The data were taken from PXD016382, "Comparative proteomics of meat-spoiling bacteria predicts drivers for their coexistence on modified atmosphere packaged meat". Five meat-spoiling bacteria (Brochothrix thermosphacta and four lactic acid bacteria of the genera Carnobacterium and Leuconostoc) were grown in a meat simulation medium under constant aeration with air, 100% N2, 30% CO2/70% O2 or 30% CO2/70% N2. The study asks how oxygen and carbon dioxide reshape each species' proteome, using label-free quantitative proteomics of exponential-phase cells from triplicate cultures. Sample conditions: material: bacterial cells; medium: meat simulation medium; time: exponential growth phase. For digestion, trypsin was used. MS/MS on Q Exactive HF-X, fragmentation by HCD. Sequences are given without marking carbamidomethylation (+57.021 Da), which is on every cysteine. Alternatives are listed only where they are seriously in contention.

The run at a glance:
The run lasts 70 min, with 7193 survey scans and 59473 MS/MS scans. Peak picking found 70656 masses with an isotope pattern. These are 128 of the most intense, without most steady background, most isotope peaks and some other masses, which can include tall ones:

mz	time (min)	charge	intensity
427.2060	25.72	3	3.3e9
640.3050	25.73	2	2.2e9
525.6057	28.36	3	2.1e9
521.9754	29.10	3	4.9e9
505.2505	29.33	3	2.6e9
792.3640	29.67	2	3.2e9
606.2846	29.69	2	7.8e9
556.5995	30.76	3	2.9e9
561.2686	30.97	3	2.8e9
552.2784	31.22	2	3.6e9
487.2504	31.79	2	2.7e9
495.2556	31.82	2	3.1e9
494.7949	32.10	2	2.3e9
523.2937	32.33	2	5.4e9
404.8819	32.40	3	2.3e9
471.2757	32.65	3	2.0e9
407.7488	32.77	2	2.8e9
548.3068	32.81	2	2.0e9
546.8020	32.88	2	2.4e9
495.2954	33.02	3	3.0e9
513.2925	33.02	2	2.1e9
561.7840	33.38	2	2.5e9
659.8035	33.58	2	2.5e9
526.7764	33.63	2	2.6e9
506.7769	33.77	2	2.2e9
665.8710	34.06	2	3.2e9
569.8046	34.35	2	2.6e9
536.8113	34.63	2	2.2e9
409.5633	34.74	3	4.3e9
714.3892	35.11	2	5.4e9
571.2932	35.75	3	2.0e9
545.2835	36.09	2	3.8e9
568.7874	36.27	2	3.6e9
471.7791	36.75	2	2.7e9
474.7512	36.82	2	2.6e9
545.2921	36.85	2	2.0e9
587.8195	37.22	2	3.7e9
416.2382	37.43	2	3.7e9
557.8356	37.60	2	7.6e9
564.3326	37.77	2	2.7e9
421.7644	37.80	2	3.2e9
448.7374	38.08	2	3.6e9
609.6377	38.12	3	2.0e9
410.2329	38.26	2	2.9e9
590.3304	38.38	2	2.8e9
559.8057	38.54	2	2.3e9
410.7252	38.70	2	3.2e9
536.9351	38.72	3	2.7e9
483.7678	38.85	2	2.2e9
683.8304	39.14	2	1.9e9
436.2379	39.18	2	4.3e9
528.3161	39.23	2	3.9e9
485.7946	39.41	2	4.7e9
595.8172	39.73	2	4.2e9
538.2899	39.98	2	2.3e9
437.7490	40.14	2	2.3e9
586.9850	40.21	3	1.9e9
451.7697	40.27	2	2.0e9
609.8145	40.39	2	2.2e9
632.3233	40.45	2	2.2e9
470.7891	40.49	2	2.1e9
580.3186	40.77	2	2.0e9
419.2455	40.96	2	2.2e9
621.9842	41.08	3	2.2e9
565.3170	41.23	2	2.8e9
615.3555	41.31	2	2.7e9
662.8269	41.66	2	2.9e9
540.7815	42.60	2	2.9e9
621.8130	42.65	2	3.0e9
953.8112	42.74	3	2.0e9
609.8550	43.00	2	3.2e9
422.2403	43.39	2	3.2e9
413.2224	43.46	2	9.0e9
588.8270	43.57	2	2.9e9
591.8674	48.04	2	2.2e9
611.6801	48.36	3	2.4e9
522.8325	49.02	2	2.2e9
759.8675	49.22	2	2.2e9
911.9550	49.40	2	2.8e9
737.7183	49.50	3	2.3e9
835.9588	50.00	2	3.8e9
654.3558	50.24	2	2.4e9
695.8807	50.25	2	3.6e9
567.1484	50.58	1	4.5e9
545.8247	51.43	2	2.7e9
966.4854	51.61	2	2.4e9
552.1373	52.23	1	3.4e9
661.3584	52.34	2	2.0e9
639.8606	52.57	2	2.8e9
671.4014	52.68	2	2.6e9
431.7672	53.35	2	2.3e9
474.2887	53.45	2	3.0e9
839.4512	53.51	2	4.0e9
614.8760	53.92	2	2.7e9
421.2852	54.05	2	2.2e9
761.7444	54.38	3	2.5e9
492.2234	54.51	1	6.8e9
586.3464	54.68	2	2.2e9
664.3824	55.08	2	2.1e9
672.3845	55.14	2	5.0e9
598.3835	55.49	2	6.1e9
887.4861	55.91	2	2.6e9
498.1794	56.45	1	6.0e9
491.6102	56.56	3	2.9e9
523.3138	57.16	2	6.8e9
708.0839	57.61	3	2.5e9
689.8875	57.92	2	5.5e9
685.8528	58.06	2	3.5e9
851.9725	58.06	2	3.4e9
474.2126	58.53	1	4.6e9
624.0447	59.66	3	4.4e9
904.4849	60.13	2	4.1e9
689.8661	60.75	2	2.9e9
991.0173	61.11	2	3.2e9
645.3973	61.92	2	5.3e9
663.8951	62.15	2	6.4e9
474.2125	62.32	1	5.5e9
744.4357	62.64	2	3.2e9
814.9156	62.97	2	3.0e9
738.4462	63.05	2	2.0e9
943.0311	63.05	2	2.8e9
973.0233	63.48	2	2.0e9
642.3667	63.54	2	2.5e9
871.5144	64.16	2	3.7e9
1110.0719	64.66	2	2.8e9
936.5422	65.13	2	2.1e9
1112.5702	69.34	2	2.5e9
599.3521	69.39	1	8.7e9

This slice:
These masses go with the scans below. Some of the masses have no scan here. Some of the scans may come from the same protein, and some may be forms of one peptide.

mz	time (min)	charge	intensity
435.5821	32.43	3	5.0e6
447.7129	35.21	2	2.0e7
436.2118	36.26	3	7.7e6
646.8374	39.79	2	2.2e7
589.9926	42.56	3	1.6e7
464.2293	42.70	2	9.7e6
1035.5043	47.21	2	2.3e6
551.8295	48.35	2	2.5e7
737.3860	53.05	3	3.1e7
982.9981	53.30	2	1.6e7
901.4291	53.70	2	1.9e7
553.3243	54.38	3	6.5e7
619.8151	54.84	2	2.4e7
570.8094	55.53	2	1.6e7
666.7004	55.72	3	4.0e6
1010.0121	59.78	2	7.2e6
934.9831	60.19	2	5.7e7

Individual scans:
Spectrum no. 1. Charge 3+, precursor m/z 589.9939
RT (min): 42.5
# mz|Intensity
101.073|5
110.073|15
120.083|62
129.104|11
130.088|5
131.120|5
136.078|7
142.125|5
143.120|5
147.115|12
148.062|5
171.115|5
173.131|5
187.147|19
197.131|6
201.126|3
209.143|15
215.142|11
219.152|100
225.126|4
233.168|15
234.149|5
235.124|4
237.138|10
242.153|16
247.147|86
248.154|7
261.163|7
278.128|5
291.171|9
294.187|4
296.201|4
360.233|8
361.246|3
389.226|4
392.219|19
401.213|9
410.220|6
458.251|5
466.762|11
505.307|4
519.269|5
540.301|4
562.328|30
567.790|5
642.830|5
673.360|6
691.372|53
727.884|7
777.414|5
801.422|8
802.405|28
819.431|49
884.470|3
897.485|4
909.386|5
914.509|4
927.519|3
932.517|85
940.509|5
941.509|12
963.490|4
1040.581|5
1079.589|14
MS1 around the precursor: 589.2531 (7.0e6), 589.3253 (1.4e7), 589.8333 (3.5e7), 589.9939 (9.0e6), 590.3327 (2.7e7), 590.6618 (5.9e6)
Peak labels: 101.073: Q immonium; 110.073: H immonium; 129.104: y1-H2O; 130.088: y1-NH3; 147.115: y1; 187.147: a2; 197.131: b2-H2O; 215.142: b2; 294.187: y5-H2O++; 296.201: b3-H2O; 361.246: y3; 642.830: y11++; 727.884: y13++; 777.414: y14++; 819.431: y15-NH3++; 927.519: y8
Candidate: LTVAVNNEGHQLMITK (prob. 0.90)
Probable co-eluting peptide: VFLQEGLTGSK, 2+, precursor 589.83. Ions: 234.149: y2; 247.147: b2; 291.171: y3; 360.233: b3; 392.219: y4; 505.307: y5; 562.328: y6; 691.372: y7; 932.517: y9; 1079.589: y10

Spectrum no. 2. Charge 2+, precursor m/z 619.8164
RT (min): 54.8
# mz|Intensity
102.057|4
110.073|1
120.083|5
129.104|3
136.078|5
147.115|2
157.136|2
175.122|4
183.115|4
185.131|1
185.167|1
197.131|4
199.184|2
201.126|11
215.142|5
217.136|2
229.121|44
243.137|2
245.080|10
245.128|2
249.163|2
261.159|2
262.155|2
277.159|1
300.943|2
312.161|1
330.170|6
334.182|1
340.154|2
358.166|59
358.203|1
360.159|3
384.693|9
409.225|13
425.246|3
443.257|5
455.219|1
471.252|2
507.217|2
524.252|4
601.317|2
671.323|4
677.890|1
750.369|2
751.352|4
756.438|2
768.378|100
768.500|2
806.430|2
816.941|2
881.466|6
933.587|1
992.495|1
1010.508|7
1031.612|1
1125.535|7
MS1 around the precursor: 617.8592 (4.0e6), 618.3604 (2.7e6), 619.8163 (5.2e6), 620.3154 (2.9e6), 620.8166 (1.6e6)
Peak labels: 102.057: E immonium; 120.083: F immonium; 175.122: y1; 201.126: a2; 215.142: EI-CO internal; 229.121: b2; 243.137: EI internal; 245.080: DE internal; 245.128: y2-NH3; 262.155: y2; 330.170: a3; 340.154: b3-H2O; 358.166: b3; 360.159: PFD internal; 384.693: y6++; 409.225: y3; 443.257: a4; 455.219: DEIP internal; 471.252: b4; 524.252: y4; 671.323: y5; 750.369: y6-H2O; 751.352: y6-NH3; 768.378: y6; 881.466: y7; 992.495: y8-H2O; 1010.508: y8; 1125.535: y9
Candidate: IDEIPFDFSR (prob. 0.99)

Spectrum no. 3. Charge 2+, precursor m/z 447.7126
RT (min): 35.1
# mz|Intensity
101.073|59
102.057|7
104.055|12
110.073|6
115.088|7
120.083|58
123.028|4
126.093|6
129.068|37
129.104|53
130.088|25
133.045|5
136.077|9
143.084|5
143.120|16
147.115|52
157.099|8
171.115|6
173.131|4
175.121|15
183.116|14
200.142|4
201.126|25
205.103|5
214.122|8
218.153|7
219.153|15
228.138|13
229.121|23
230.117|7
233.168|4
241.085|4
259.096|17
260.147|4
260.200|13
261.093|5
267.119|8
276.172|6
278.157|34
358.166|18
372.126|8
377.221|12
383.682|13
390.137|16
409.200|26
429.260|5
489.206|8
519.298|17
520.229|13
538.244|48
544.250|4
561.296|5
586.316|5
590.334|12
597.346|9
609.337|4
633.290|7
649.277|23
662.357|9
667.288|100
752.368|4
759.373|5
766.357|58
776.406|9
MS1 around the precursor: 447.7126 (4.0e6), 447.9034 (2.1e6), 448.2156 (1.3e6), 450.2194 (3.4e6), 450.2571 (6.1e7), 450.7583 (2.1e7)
Peak labels: 101.073: a2; 102.057: E immonium; 104.055: M immonium; 129.068: b2; 129.104: y1-H2O; 130.088: y1-NH3; 143.120: AV-CO internal; 147.115: y1; 171.115: AV internal; 200.142: a3; 201.126: VE-CO internal; 228.138: b3; 229.121: VE internal; 241.085: EE-H2O internal; 259.096: EE internal; 260.147: y2-H2O; 261.093: EM internal; 278.157: y2; 358.166: VEE internal; 372.126: EEM-H2O internal; 383.682: y6++; 390.137: EEM internal; 409.200: y3; 489.206: VEEM internal; 520.229: y4-H2O; 538.244: y4; 649.277: y5-H2O; 667.288: y5; 766.357: y6
Candidate: GAVEEMMK (prob. 0.99)
Probable co-eluting peptide: FKEEFAAAATTR, 3+, precursor 447.90. Ions: 175.121: y1; 276.172: y2; 377.221: y3; 519.298: y5; 590.334: y6; 752.368: b6

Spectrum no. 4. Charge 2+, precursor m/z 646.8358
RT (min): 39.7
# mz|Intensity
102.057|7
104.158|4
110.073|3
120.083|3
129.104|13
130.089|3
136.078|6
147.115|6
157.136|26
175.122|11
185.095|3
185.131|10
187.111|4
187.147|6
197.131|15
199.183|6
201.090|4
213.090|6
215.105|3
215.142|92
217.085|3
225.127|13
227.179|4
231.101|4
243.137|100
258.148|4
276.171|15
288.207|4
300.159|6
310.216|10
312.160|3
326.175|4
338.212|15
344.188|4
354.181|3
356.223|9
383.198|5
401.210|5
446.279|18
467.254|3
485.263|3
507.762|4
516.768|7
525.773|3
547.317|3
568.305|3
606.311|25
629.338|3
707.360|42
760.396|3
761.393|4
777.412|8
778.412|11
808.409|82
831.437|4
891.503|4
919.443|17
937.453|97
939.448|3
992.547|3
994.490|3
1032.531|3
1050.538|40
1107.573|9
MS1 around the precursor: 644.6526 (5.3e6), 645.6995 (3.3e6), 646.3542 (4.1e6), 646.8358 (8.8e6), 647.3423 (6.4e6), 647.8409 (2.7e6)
Peak labels: 102.057: a1; 175.122: y1; 199.183: LI-CO internal; 213.090: ET-H2O internal; 215.142: a2; 225.127: b2-H2O; 227.179: LI internal; 231.101: ET internal; 243.137: b2; 276.171: y2; 326.175: IET-H2O internal; 338.212: b3-H2O; 344.188: IET internal; 354.181: y6++; 356.223: b3; 446.279: y4; 467.254: b4-H2O; 485.263: b4; 516.768: y9-H2O++; 525.773: y9++; 568.305: b5-H2O; 606.311: y5; 707.360: y6; 808.409: y7; 919.443: y8-H2O; 937.453: y8; 1032.531: y9-H2O; 1050.538: y9
Candidate: ELIETTCAVTR (prob. 0.55); alternatively ELIETTCGITR (prob. 0.35)
More than one peptide fits the precursor and some of the fragments.

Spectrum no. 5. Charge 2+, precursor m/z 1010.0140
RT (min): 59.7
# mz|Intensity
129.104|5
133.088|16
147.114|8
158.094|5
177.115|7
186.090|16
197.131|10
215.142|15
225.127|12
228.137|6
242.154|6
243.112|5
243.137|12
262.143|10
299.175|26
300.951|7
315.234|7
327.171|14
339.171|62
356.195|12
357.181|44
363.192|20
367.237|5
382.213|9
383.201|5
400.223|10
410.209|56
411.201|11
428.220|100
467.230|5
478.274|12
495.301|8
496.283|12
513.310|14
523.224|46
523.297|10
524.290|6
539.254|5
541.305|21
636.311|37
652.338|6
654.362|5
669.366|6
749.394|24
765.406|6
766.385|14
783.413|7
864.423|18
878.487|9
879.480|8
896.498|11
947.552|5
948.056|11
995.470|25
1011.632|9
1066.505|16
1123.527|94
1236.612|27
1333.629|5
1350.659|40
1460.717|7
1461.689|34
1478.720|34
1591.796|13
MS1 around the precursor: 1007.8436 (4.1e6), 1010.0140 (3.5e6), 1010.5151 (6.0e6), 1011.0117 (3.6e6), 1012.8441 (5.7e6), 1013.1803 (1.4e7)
Peak labels: 129.104: y1-H2O; 147.114: y1; 158.094: NA-CO internal; 186.090: NA internal; 215.142: a2; 225.127: b2-H2O; 228.137: LN internal; 242.154: IQ internal; 243.112: QN internal; 243.137: b2; 262.143: y2; 299.175: LNA internal; 339.171: b3-H2O; 356.195: IQN internal; 357.181: b3; 363.192: y3; 400.223: a4; 410.209: b4-H2O; 428.220: b4; 513.310: a5; 523.224: y4; 523.297: b5-H2O; 541.305: b5; 636.311: y5; 652.338: b6-NH3; 669.366: b6; 749.394: y6; 765.406: b7-H2O; 766.385: b7-NH3; 783.413: b7; 864.423: y7; 878.487: b8-H2O; 896.498: b8; 995.470: y8; 1066.505: y9; 1123.527: y10; 1236.612: y11; 1333.629: y12-NH3; 1350.659: y12; 1460.717: y13-H2O; 1461.689: y13-NH3; 1478.720: y13; 1591.796: y14
Candidate: ELNAIQNLGAMDILCTDK (prob. 0.99)

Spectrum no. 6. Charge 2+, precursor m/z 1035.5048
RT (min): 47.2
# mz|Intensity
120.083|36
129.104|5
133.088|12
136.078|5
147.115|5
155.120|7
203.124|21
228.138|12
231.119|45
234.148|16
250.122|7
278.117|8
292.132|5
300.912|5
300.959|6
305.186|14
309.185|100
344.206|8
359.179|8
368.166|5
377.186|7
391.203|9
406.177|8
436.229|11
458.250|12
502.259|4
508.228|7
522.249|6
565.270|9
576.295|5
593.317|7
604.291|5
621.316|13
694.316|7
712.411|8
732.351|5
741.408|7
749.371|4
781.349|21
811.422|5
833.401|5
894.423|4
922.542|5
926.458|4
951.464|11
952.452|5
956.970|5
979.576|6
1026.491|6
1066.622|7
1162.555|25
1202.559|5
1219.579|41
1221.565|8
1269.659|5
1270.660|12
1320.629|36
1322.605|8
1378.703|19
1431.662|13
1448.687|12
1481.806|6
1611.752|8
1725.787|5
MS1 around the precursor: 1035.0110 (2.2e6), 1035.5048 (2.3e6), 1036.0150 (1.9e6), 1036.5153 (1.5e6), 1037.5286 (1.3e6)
Peak labels: 129.104: y1-H2O; 136.078: Y immonium; 147.115: y1; 203.124: a2; 228.138: IN internal; 231.119: b2; 234.148: y2; 250.122: NY-CO internal; 278.117: NY internal; 292.132: YQ internal; 305.186: y3; 344.206: b3; 359.179: MIN internal; 391.203: INY internal; 406.177: NYQ internal; 436.229: y4; 458.250: b4; 565.270: y5; 593.317: a5; 604.291: b5-NH3; 621.316: b5; 694.316: y6; 732.351: b6-NH3; 749.371: b6; 781.349: y7; 833.401: b7-NH3; 951.464: y9; 1026.491: parent-NH3++; 1162.555: y11; 1202.559: y12-NH3; 1219.579: y12; 1320.629: y13; 1431.662: y14-NH3; 1448.687: y14; 1611.752: y15; 1725.787: y16
Candidate: VMINYQTGPNGLSEEMASK picked at isotope +1 (prob. 0.99)

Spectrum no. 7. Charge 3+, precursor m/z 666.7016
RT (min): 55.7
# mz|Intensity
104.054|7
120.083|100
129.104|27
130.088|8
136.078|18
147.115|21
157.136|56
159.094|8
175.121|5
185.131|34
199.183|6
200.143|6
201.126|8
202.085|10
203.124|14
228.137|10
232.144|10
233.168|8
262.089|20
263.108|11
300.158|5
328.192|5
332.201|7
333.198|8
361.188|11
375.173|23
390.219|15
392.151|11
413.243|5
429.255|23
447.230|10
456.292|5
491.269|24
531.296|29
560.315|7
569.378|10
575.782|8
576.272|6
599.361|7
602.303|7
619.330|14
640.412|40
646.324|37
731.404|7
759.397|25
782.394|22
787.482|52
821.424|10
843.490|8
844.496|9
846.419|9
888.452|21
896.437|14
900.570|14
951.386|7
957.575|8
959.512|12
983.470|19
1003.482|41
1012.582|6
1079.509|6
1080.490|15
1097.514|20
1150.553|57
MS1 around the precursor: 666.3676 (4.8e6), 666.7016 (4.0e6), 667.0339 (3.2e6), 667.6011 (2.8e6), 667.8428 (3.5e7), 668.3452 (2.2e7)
Peak labels: 120.083: F immonium; 129.104: y1-H2O; 130.088: y1-NH3; 136.078: Y immonium; 147.115: y1; 159.094: W immonium; 300.158: DLA internal; 328.192: VLD internal; 332.201: LAF internal; 333.198: y2; 390.219: y3; 413.243: LDLA internal; 447.230: DLAF internal; 456.292: b4; 491.269: y4; 569.378: b5; 602.303: y5-NH3; 619.330: y5; 640.412: b6; 782.394: y6; 787.482: b7; 896.437: y7; 900.570: b8; 983.470: y8; 1079.509: y9-H2O; 1080.490: y9-NH3; 1097.514: y9
Candidate: KVLDLAFLNSNYQTGWK picked at isotope +1 (prob. 0.99)

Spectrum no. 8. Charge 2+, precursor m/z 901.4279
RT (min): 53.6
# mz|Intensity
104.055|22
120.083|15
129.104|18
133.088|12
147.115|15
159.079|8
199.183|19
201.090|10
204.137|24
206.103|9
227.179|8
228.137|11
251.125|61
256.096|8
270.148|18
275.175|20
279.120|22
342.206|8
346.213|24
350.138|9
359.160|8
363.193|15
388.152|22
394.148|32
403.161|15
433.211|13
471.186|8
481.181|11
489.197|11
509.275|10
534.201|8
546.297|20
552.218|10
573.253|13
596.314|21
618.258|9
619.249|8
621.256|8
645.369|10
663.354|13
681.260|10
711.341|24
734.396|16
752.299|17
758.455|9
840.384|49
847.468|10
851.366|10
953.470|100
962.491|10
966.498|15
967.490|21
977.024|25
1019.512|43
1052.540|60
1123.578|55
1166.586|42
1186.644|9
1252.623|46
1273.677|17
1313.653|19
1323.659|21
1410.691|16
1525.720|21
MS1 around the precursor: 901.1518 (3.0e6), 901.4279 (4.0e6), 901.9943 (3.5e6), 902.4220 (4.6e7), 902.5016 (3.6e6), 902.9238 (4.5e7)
Peak labels: 120.083: F immonium; 129.104: y1-H2O; 147.115: y1; 159.079: b2; 256.096: b3-NH3; 363.193: y3; 388.152: b4; 471.186: b5-H2O; 489.197: b5; 618.258: b6-H2O; 619.249: b6-NH3; 847.468: y8; 962.491: y9; 1019.512: y10; 1166.586: y11; 1313.653: y12
Candidate: TGNDTFFGDIASNVSEK (prob. 0.99)
Probable co-eluting peptide: MFDSAEAVIEDSYAAGK, 2+, precursor 902.42. Ions: 204.137: y2; 275.175: y3; 279.120: b2; 346.213: y4; 394.148: b3; 481.181: b4; 552.218: b5; 596.314: y6; 681.260: b6; 711.341: y7; 752.299: b7; 840.384: y8; 953.470: y9; 1052.540: y10; 1123.578: y11; 1252.623: y12; 1323.659: y13; 1410.691: y14; 1525.720: y15

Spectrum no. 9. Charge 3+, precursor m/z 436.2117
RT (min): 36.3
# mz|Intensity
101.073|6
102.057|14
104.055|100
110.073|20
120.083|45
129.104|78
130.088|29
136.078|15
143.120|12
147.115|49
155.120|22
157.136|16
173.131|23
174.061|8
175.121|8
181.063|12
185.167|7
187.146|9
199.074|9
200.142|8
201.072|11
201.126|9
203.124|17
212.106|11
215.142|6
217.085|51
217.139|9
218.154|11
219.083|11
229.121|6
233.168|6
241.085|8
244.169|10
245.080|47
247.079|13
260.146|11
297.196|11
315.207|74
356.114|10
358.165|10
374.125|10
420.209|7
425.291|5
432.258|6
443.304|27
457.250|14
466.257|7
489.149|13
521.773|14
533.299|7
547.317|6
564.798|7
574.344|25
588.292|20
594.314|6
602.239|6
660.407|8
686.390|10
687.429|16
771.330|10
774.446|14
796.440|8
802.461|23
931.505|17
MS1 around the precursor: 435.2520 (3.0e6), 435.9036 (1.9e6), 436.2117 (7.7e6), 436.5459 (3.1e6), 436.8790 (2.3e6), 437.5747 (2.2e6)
Peak labels: 102.057: E immonium; 104.055: M immonium; 129.104: y1-H2O; 130.088: y1-NH3; 147.115: y1; 200.142: y2-H2O; 201.126: y2-NH3; 217.085: DE-CO internal; 218.154: y2; 219.083: a2; 229.121: DL internal; 245.080: DE internal; 247.079: b2; 260.146: MK internal; 297.196: y3-H2O; 315.207: y3; 356.114: DEE-H2O internal; 358.165: EDL internal; 374.125: DEE internal; 425.291: y4-H2O; 443.304: y4; 457.250: y8-H2O++; 466.257: y8++; 521.773: y9-H2O++; 574.344: y5; 588.292: y10++; 687.429: y6; 802.461: y7; 931.505: y8
Candidate: MDEEDLMKPAK (prob. 0.99)

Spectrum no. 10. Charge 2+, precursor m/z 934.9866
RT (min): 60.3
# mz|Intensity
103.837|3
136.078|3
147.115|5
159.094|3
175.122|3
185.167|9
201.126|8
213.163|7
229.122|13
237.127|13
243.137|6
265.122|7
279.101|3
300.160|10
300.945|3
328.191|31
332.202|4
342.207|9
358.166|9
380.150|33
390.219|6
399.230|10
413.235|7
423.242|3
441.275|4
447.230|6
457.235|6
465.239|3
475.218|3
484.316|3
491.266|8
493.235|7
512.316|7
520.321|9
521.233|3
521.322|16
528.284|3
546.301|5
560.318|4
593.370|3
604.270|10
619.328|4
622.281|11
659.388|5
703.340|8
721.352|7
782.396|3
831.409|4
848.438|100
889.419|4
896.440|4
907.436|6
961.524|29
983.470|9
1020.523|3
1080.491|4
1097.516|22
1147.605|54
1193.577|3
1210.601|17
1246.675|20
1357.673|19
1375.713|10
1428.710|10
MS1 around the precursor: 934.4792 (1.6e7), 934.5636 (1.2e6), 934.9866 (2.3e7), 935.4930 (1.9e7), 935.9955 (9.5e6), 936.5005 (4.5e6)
Peak labels: 136.078: Y immonium; 147.115: y1; 159.094: W immonium; 185.167: a2; 213.163: b2; 300.160: DLA internal; 328.191: b3; 332.202: LAF internal; 342.207: LDL internal; 390.219: y3; 441.275: b4; 447.230: DLAF internal; 484.316: a5; 491.266: y4; 512.316: b5; 619.328: y5; 659.388: b6; 782.396: y6; 896.440: y7; 983.470: y8; 1080.491: y9-NH3; 1097.516: y9; 1193.577: y10-NH3; 1210.601: y10; 1357.673: y11; 1428.710: y12
Candidate: VLDLAFLNSNYQTGWK (prob. 0.90)

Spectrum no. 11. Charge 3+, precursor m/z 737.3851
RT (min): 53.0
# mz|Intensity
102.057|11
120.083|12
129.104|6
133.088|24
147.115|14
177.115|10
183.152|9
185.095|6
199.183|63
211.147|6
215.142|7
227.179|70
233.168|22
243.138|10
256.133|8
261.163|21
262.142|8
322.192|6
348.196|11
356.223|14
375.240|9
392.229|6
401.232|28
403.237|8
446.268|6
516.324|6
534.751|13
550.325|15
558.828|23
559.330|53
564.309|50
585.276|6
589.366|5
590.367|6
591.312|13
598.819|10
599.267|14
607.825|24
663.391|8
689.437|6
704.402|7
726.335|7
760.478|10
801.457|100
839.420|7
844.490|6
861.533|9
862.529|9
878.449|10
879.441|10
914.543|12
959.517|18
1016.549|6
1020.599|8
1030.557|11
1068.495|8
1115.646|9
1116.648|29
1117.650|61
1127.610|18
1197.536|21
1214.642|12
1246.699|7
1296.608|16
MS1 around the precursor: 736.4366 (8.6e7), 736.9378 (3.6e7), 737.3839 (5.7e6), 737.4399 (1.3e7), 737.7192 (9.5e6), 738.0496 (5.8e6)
Peak labels: 102.057: E immonium; 375.240: y3; 392.229: y7-H2O++; 401.232: y7++; 534.751: b9++; 591.312: y5; 599.267: b10++; 704.402: y6; 726.335: b6; 801.457: y7; 839.420: b7; 914.543: y8; 1068.495: b9; 1197.536: b10; 1296.608: b11
Candidate: ICSHVEINDEVIPLTDSLR (prob. 0.99)

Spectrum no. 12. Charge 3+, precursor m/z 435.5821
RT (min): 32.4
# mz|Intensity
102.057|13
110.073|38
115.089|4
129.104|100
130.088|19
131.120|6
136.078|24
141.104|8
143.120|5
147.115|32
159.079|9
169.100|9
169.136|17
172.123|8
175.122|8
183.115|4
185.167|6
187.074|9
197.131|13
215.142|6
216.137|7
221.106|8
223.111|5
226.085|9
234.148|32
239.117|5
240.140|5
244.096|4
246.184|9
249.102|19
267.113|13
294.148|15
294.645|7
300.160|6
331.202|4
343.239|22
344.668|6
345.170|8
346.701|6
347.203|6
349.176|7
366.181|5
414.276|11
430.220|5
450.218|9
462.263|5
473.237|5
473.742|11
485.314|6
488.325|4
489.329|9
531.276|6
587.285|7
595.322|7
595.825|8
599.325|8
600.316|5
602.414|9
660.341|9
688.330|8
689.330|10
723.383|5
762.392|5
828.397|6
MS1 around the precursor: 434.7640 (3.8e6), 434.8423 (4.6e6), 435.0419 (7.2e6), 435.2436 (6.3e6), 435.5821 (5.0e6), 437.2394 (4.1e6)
Peak labels: nothing assigned
Candidate: none found

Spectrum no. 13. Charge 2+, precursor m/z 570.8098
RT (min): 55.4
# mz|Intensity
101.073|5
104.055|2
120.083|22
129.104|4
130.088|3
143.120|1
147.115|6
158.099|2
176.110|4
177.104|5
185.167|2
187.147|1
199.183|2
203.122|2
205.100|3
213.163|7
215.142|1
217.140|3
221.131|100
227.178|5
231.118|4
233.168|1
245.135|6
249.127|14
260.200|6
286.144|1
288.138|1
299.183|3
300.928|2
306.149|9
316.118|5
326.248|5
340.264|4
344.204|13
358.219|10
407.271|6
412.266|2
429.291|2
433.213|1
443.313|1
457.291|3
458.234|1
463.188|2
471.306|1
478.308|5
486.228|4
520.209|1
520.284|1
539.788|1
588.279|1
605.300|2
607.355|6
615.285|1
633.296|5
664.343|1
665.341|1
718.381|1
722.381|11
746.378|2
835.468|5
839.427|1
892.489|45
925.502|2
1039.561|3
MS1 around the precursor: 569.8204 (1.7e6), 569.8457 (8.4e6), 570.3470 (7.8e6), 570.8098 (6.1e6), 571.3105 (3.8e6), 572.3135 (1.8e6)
Peak labels: 120.083: F immonium; 129.104: y1-H2O; 130.088: y1-NH3; 147.115: y1; 177.104: FG-CO internal; 205.100: FG internal; 221.131: a2; 231.118: b2-H2O; 249.127: b2; 260.200: y2; 286.144: GLD internal; 288.138: b3-H2O; 306.149: b3; 316.118: DEA internal; 407.271: y3; 433.213: FGLD internal; 463.188: DEAF internal; 478.308: y4; 520.284: y9++; 607.355: y5; 722.381: y6; 835.468: y7; 892.489: y8; 1039.561: y9
Candidate: TFGLDEAFLK (prob. 0.99)

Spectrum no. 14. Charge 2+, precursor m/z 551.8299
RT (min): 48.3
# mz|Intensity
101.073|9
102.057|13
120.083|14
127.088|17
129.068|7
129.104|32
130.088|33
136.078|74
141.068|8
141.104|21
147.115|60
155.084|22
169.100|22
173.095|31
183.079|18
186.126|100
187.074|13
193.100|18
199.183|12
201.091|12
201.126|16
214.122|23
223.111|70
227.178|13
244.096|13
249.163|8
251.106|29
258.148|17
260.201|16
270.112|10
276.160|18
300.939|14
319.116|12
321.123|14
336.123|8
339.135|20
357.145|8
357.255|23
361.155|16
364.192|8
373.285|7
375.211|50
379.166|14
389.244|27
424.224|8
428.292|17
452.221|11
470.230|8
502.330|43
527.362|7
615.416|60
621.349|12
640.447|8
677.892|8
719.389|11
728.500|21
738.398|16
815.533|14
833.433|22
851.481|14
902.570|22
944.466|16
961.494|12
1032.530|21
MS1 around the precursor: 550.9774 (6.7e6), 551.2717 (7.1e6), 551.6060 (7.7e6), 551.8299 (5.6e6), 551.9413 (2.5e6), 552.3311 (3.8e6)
Peak labels: 102.057: a1; 129.104: y1-H2O; 130.088: y1-NH3; 147.115: y1; 173.095: a2; 183.079: b2-H2O; 201.091: b2; 258.148: y2-H2O; 270.112: b3-H2O; 276.160: y2; 357.145: b4-H2O; 389.244: y3; 470.230: b5-H2O; 502.330: y4; 615.416: y5; 728.500: y6; 815.533: y7; 902.570: y8
Candidate: EASSIILLEK (prob. 0.99)
Probable co-eluting peptide: EGLLNDDKELVAPIK, 3+, precursor 551.98. Ions: 187.074: b2; 260.201: y2; 357.255: y3; 428.292: y4; 527.362: y5; 640.447: y6

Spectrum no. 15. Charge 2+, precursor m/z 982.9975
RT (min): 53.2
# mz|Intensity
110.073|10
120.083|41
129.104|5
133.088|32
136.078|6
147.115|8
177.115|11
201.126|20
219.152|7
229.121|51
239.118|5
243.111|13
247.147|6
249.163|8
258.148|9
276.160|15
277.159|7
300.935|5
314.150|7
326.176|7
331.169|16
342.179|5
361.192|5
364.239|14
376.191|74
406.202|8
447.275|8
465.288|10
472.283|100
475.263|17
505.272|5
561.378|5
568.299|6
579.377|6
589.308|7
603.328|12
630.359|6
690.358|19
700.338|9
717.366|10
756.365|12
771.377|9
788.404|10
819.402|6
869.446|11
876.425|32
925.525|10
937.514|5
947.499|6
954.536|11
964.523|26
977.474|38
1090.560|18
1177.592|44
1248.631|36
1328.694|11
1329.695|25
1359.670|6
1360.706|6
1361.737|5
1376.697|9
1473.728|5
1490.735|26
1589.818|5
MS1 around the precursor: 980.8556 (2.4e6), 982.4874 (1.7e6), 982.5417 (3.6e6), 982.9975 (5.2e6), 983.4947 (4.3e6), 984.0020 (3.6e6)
Peak labels: 120.083: F immonium; 129.104: y1-H2O; 147.115: y1; 201.126: a2; 219.152: FV-CO internal; 229.121: b2; 243.111: NQ internal; 247.147: FV internal; 258.148: y2-H2O; 276.160: y2; 314.150: NQA internal; 326.176: PVE internal; 342.179: VNQ internal; 361.192: FVN internal; 376.191: b3; 472.283: y4; 475.263: b4; 589.308: b5; 603.328: y5; 690.358: y6; 700.338: b6-NH3; 717.366: b6; 771.377: b7-NH3; 788.404: b7; 819.402: y7; 876.425: y8; 977.474: y9; 1090.560: y10; 1177.592: y11; 1248.631: y12; 1359.670: y13-NH3; 1376.697: y13; 1490.735: y14; 1589.818: y15
Candidate: DLFVNQASLTGESMPVEK (prob. 0.99)

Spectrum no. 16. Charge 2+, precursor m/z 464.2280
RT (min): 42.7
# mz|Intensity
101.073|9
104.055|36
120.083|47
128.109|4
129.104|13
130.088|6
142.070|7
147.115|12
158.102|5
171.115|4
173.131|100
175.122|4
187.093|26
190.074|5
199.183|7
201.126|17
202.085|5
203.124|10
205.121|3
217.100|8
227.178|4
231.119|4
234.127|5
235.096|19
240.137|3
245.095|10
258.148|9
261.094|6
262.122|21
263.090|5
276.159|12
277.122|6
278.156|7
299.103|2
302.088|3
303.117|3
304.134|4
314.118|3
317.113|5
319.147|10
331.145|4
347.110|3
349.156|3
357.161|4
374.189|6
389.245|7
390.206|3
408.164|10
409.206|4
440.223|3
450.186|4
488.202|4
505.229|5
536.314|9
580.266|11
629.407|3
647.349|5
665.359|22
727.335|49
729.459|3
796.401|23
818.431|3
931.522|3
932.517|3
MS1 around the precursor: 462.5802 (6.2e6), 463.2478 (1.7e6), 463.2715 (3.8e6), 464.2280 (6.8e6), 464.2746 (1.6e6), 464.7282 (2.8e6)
Peak labels: 104.055: M immonium; 120.083: F immonium; 129.104: y1-H2O; 130.088: y1-NH3; 147.115: y1; 235.096: a2; 258.148: y2-H2O; 263.090: b2; 276.159: y2; 389.245: y3; 390.206: EFI internal; 408.164: MEF internal; 536.314: y4; 647.349: y5-H2O; 665.359: y5; 796.401: y6
Candidate: MMEFIEK (prob. 0.90); alternatively TVFGNMMK (prob. 0.05)
More than one peptide fits the precursor and some of the fragments.

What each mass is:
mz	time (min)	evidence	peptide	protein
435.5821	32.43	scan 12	unlabelled	-
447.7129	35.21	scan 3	GAVEEMMK	mgtA
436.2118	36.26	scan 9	MDEEDLMKPAK	mgtA
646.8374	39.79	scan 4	ELIETTCAVTR (uncertain)	-
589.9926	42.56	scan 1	LTVAVNNEGHQLMITK	mgtA
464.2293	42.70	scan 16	MMEFIEK	Alpha/beta hydrolase (A0AAW8R5R9)
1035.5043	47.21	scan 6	VMINYQTGPNGLSEEMASK picked at isotope +1	mgtA
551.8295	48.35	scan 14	EASSIILLEK	mgtA
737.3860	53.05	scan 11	ICSHVEINDEVIPLTDSLR	mgtA
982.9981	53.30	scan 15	DLFVNQASLTGESMPVEK	mgtA
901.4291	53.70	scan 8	TGNDTFFGDIASNVSEK	mgtA
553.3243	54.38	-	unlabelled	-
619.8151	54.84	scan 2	IDEIPFDFSR	mgtA
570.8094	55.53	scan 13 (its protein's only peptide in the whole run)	TFGLDEAFLK	DUF1304 domain-containing protein (A0AAW8R963) (rests on one peptide)
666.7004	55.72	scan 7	KVLDLAFLNSNYQTGWK picked at isotope +1	mgtA
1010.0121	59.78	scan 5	ELNAIQNLGAMDILCTDK	mgtA
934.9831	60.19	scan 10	VLDLAFLNSNYQTGWK	mgtA

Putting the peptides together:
- Scans 1, 2, 3, 5, 6, 7, 8, 9, 10, 11, 14 and 15: 12 peptides of Magnesium-transporting ATPase, P-type 1 (mgtA, A0A5F0MDN8). These scans cover residues 30-48, 175-192, 230-246, 328-345, 369-385, 411-420, 423-465, 637-646 and 719-729 of its 869 residues.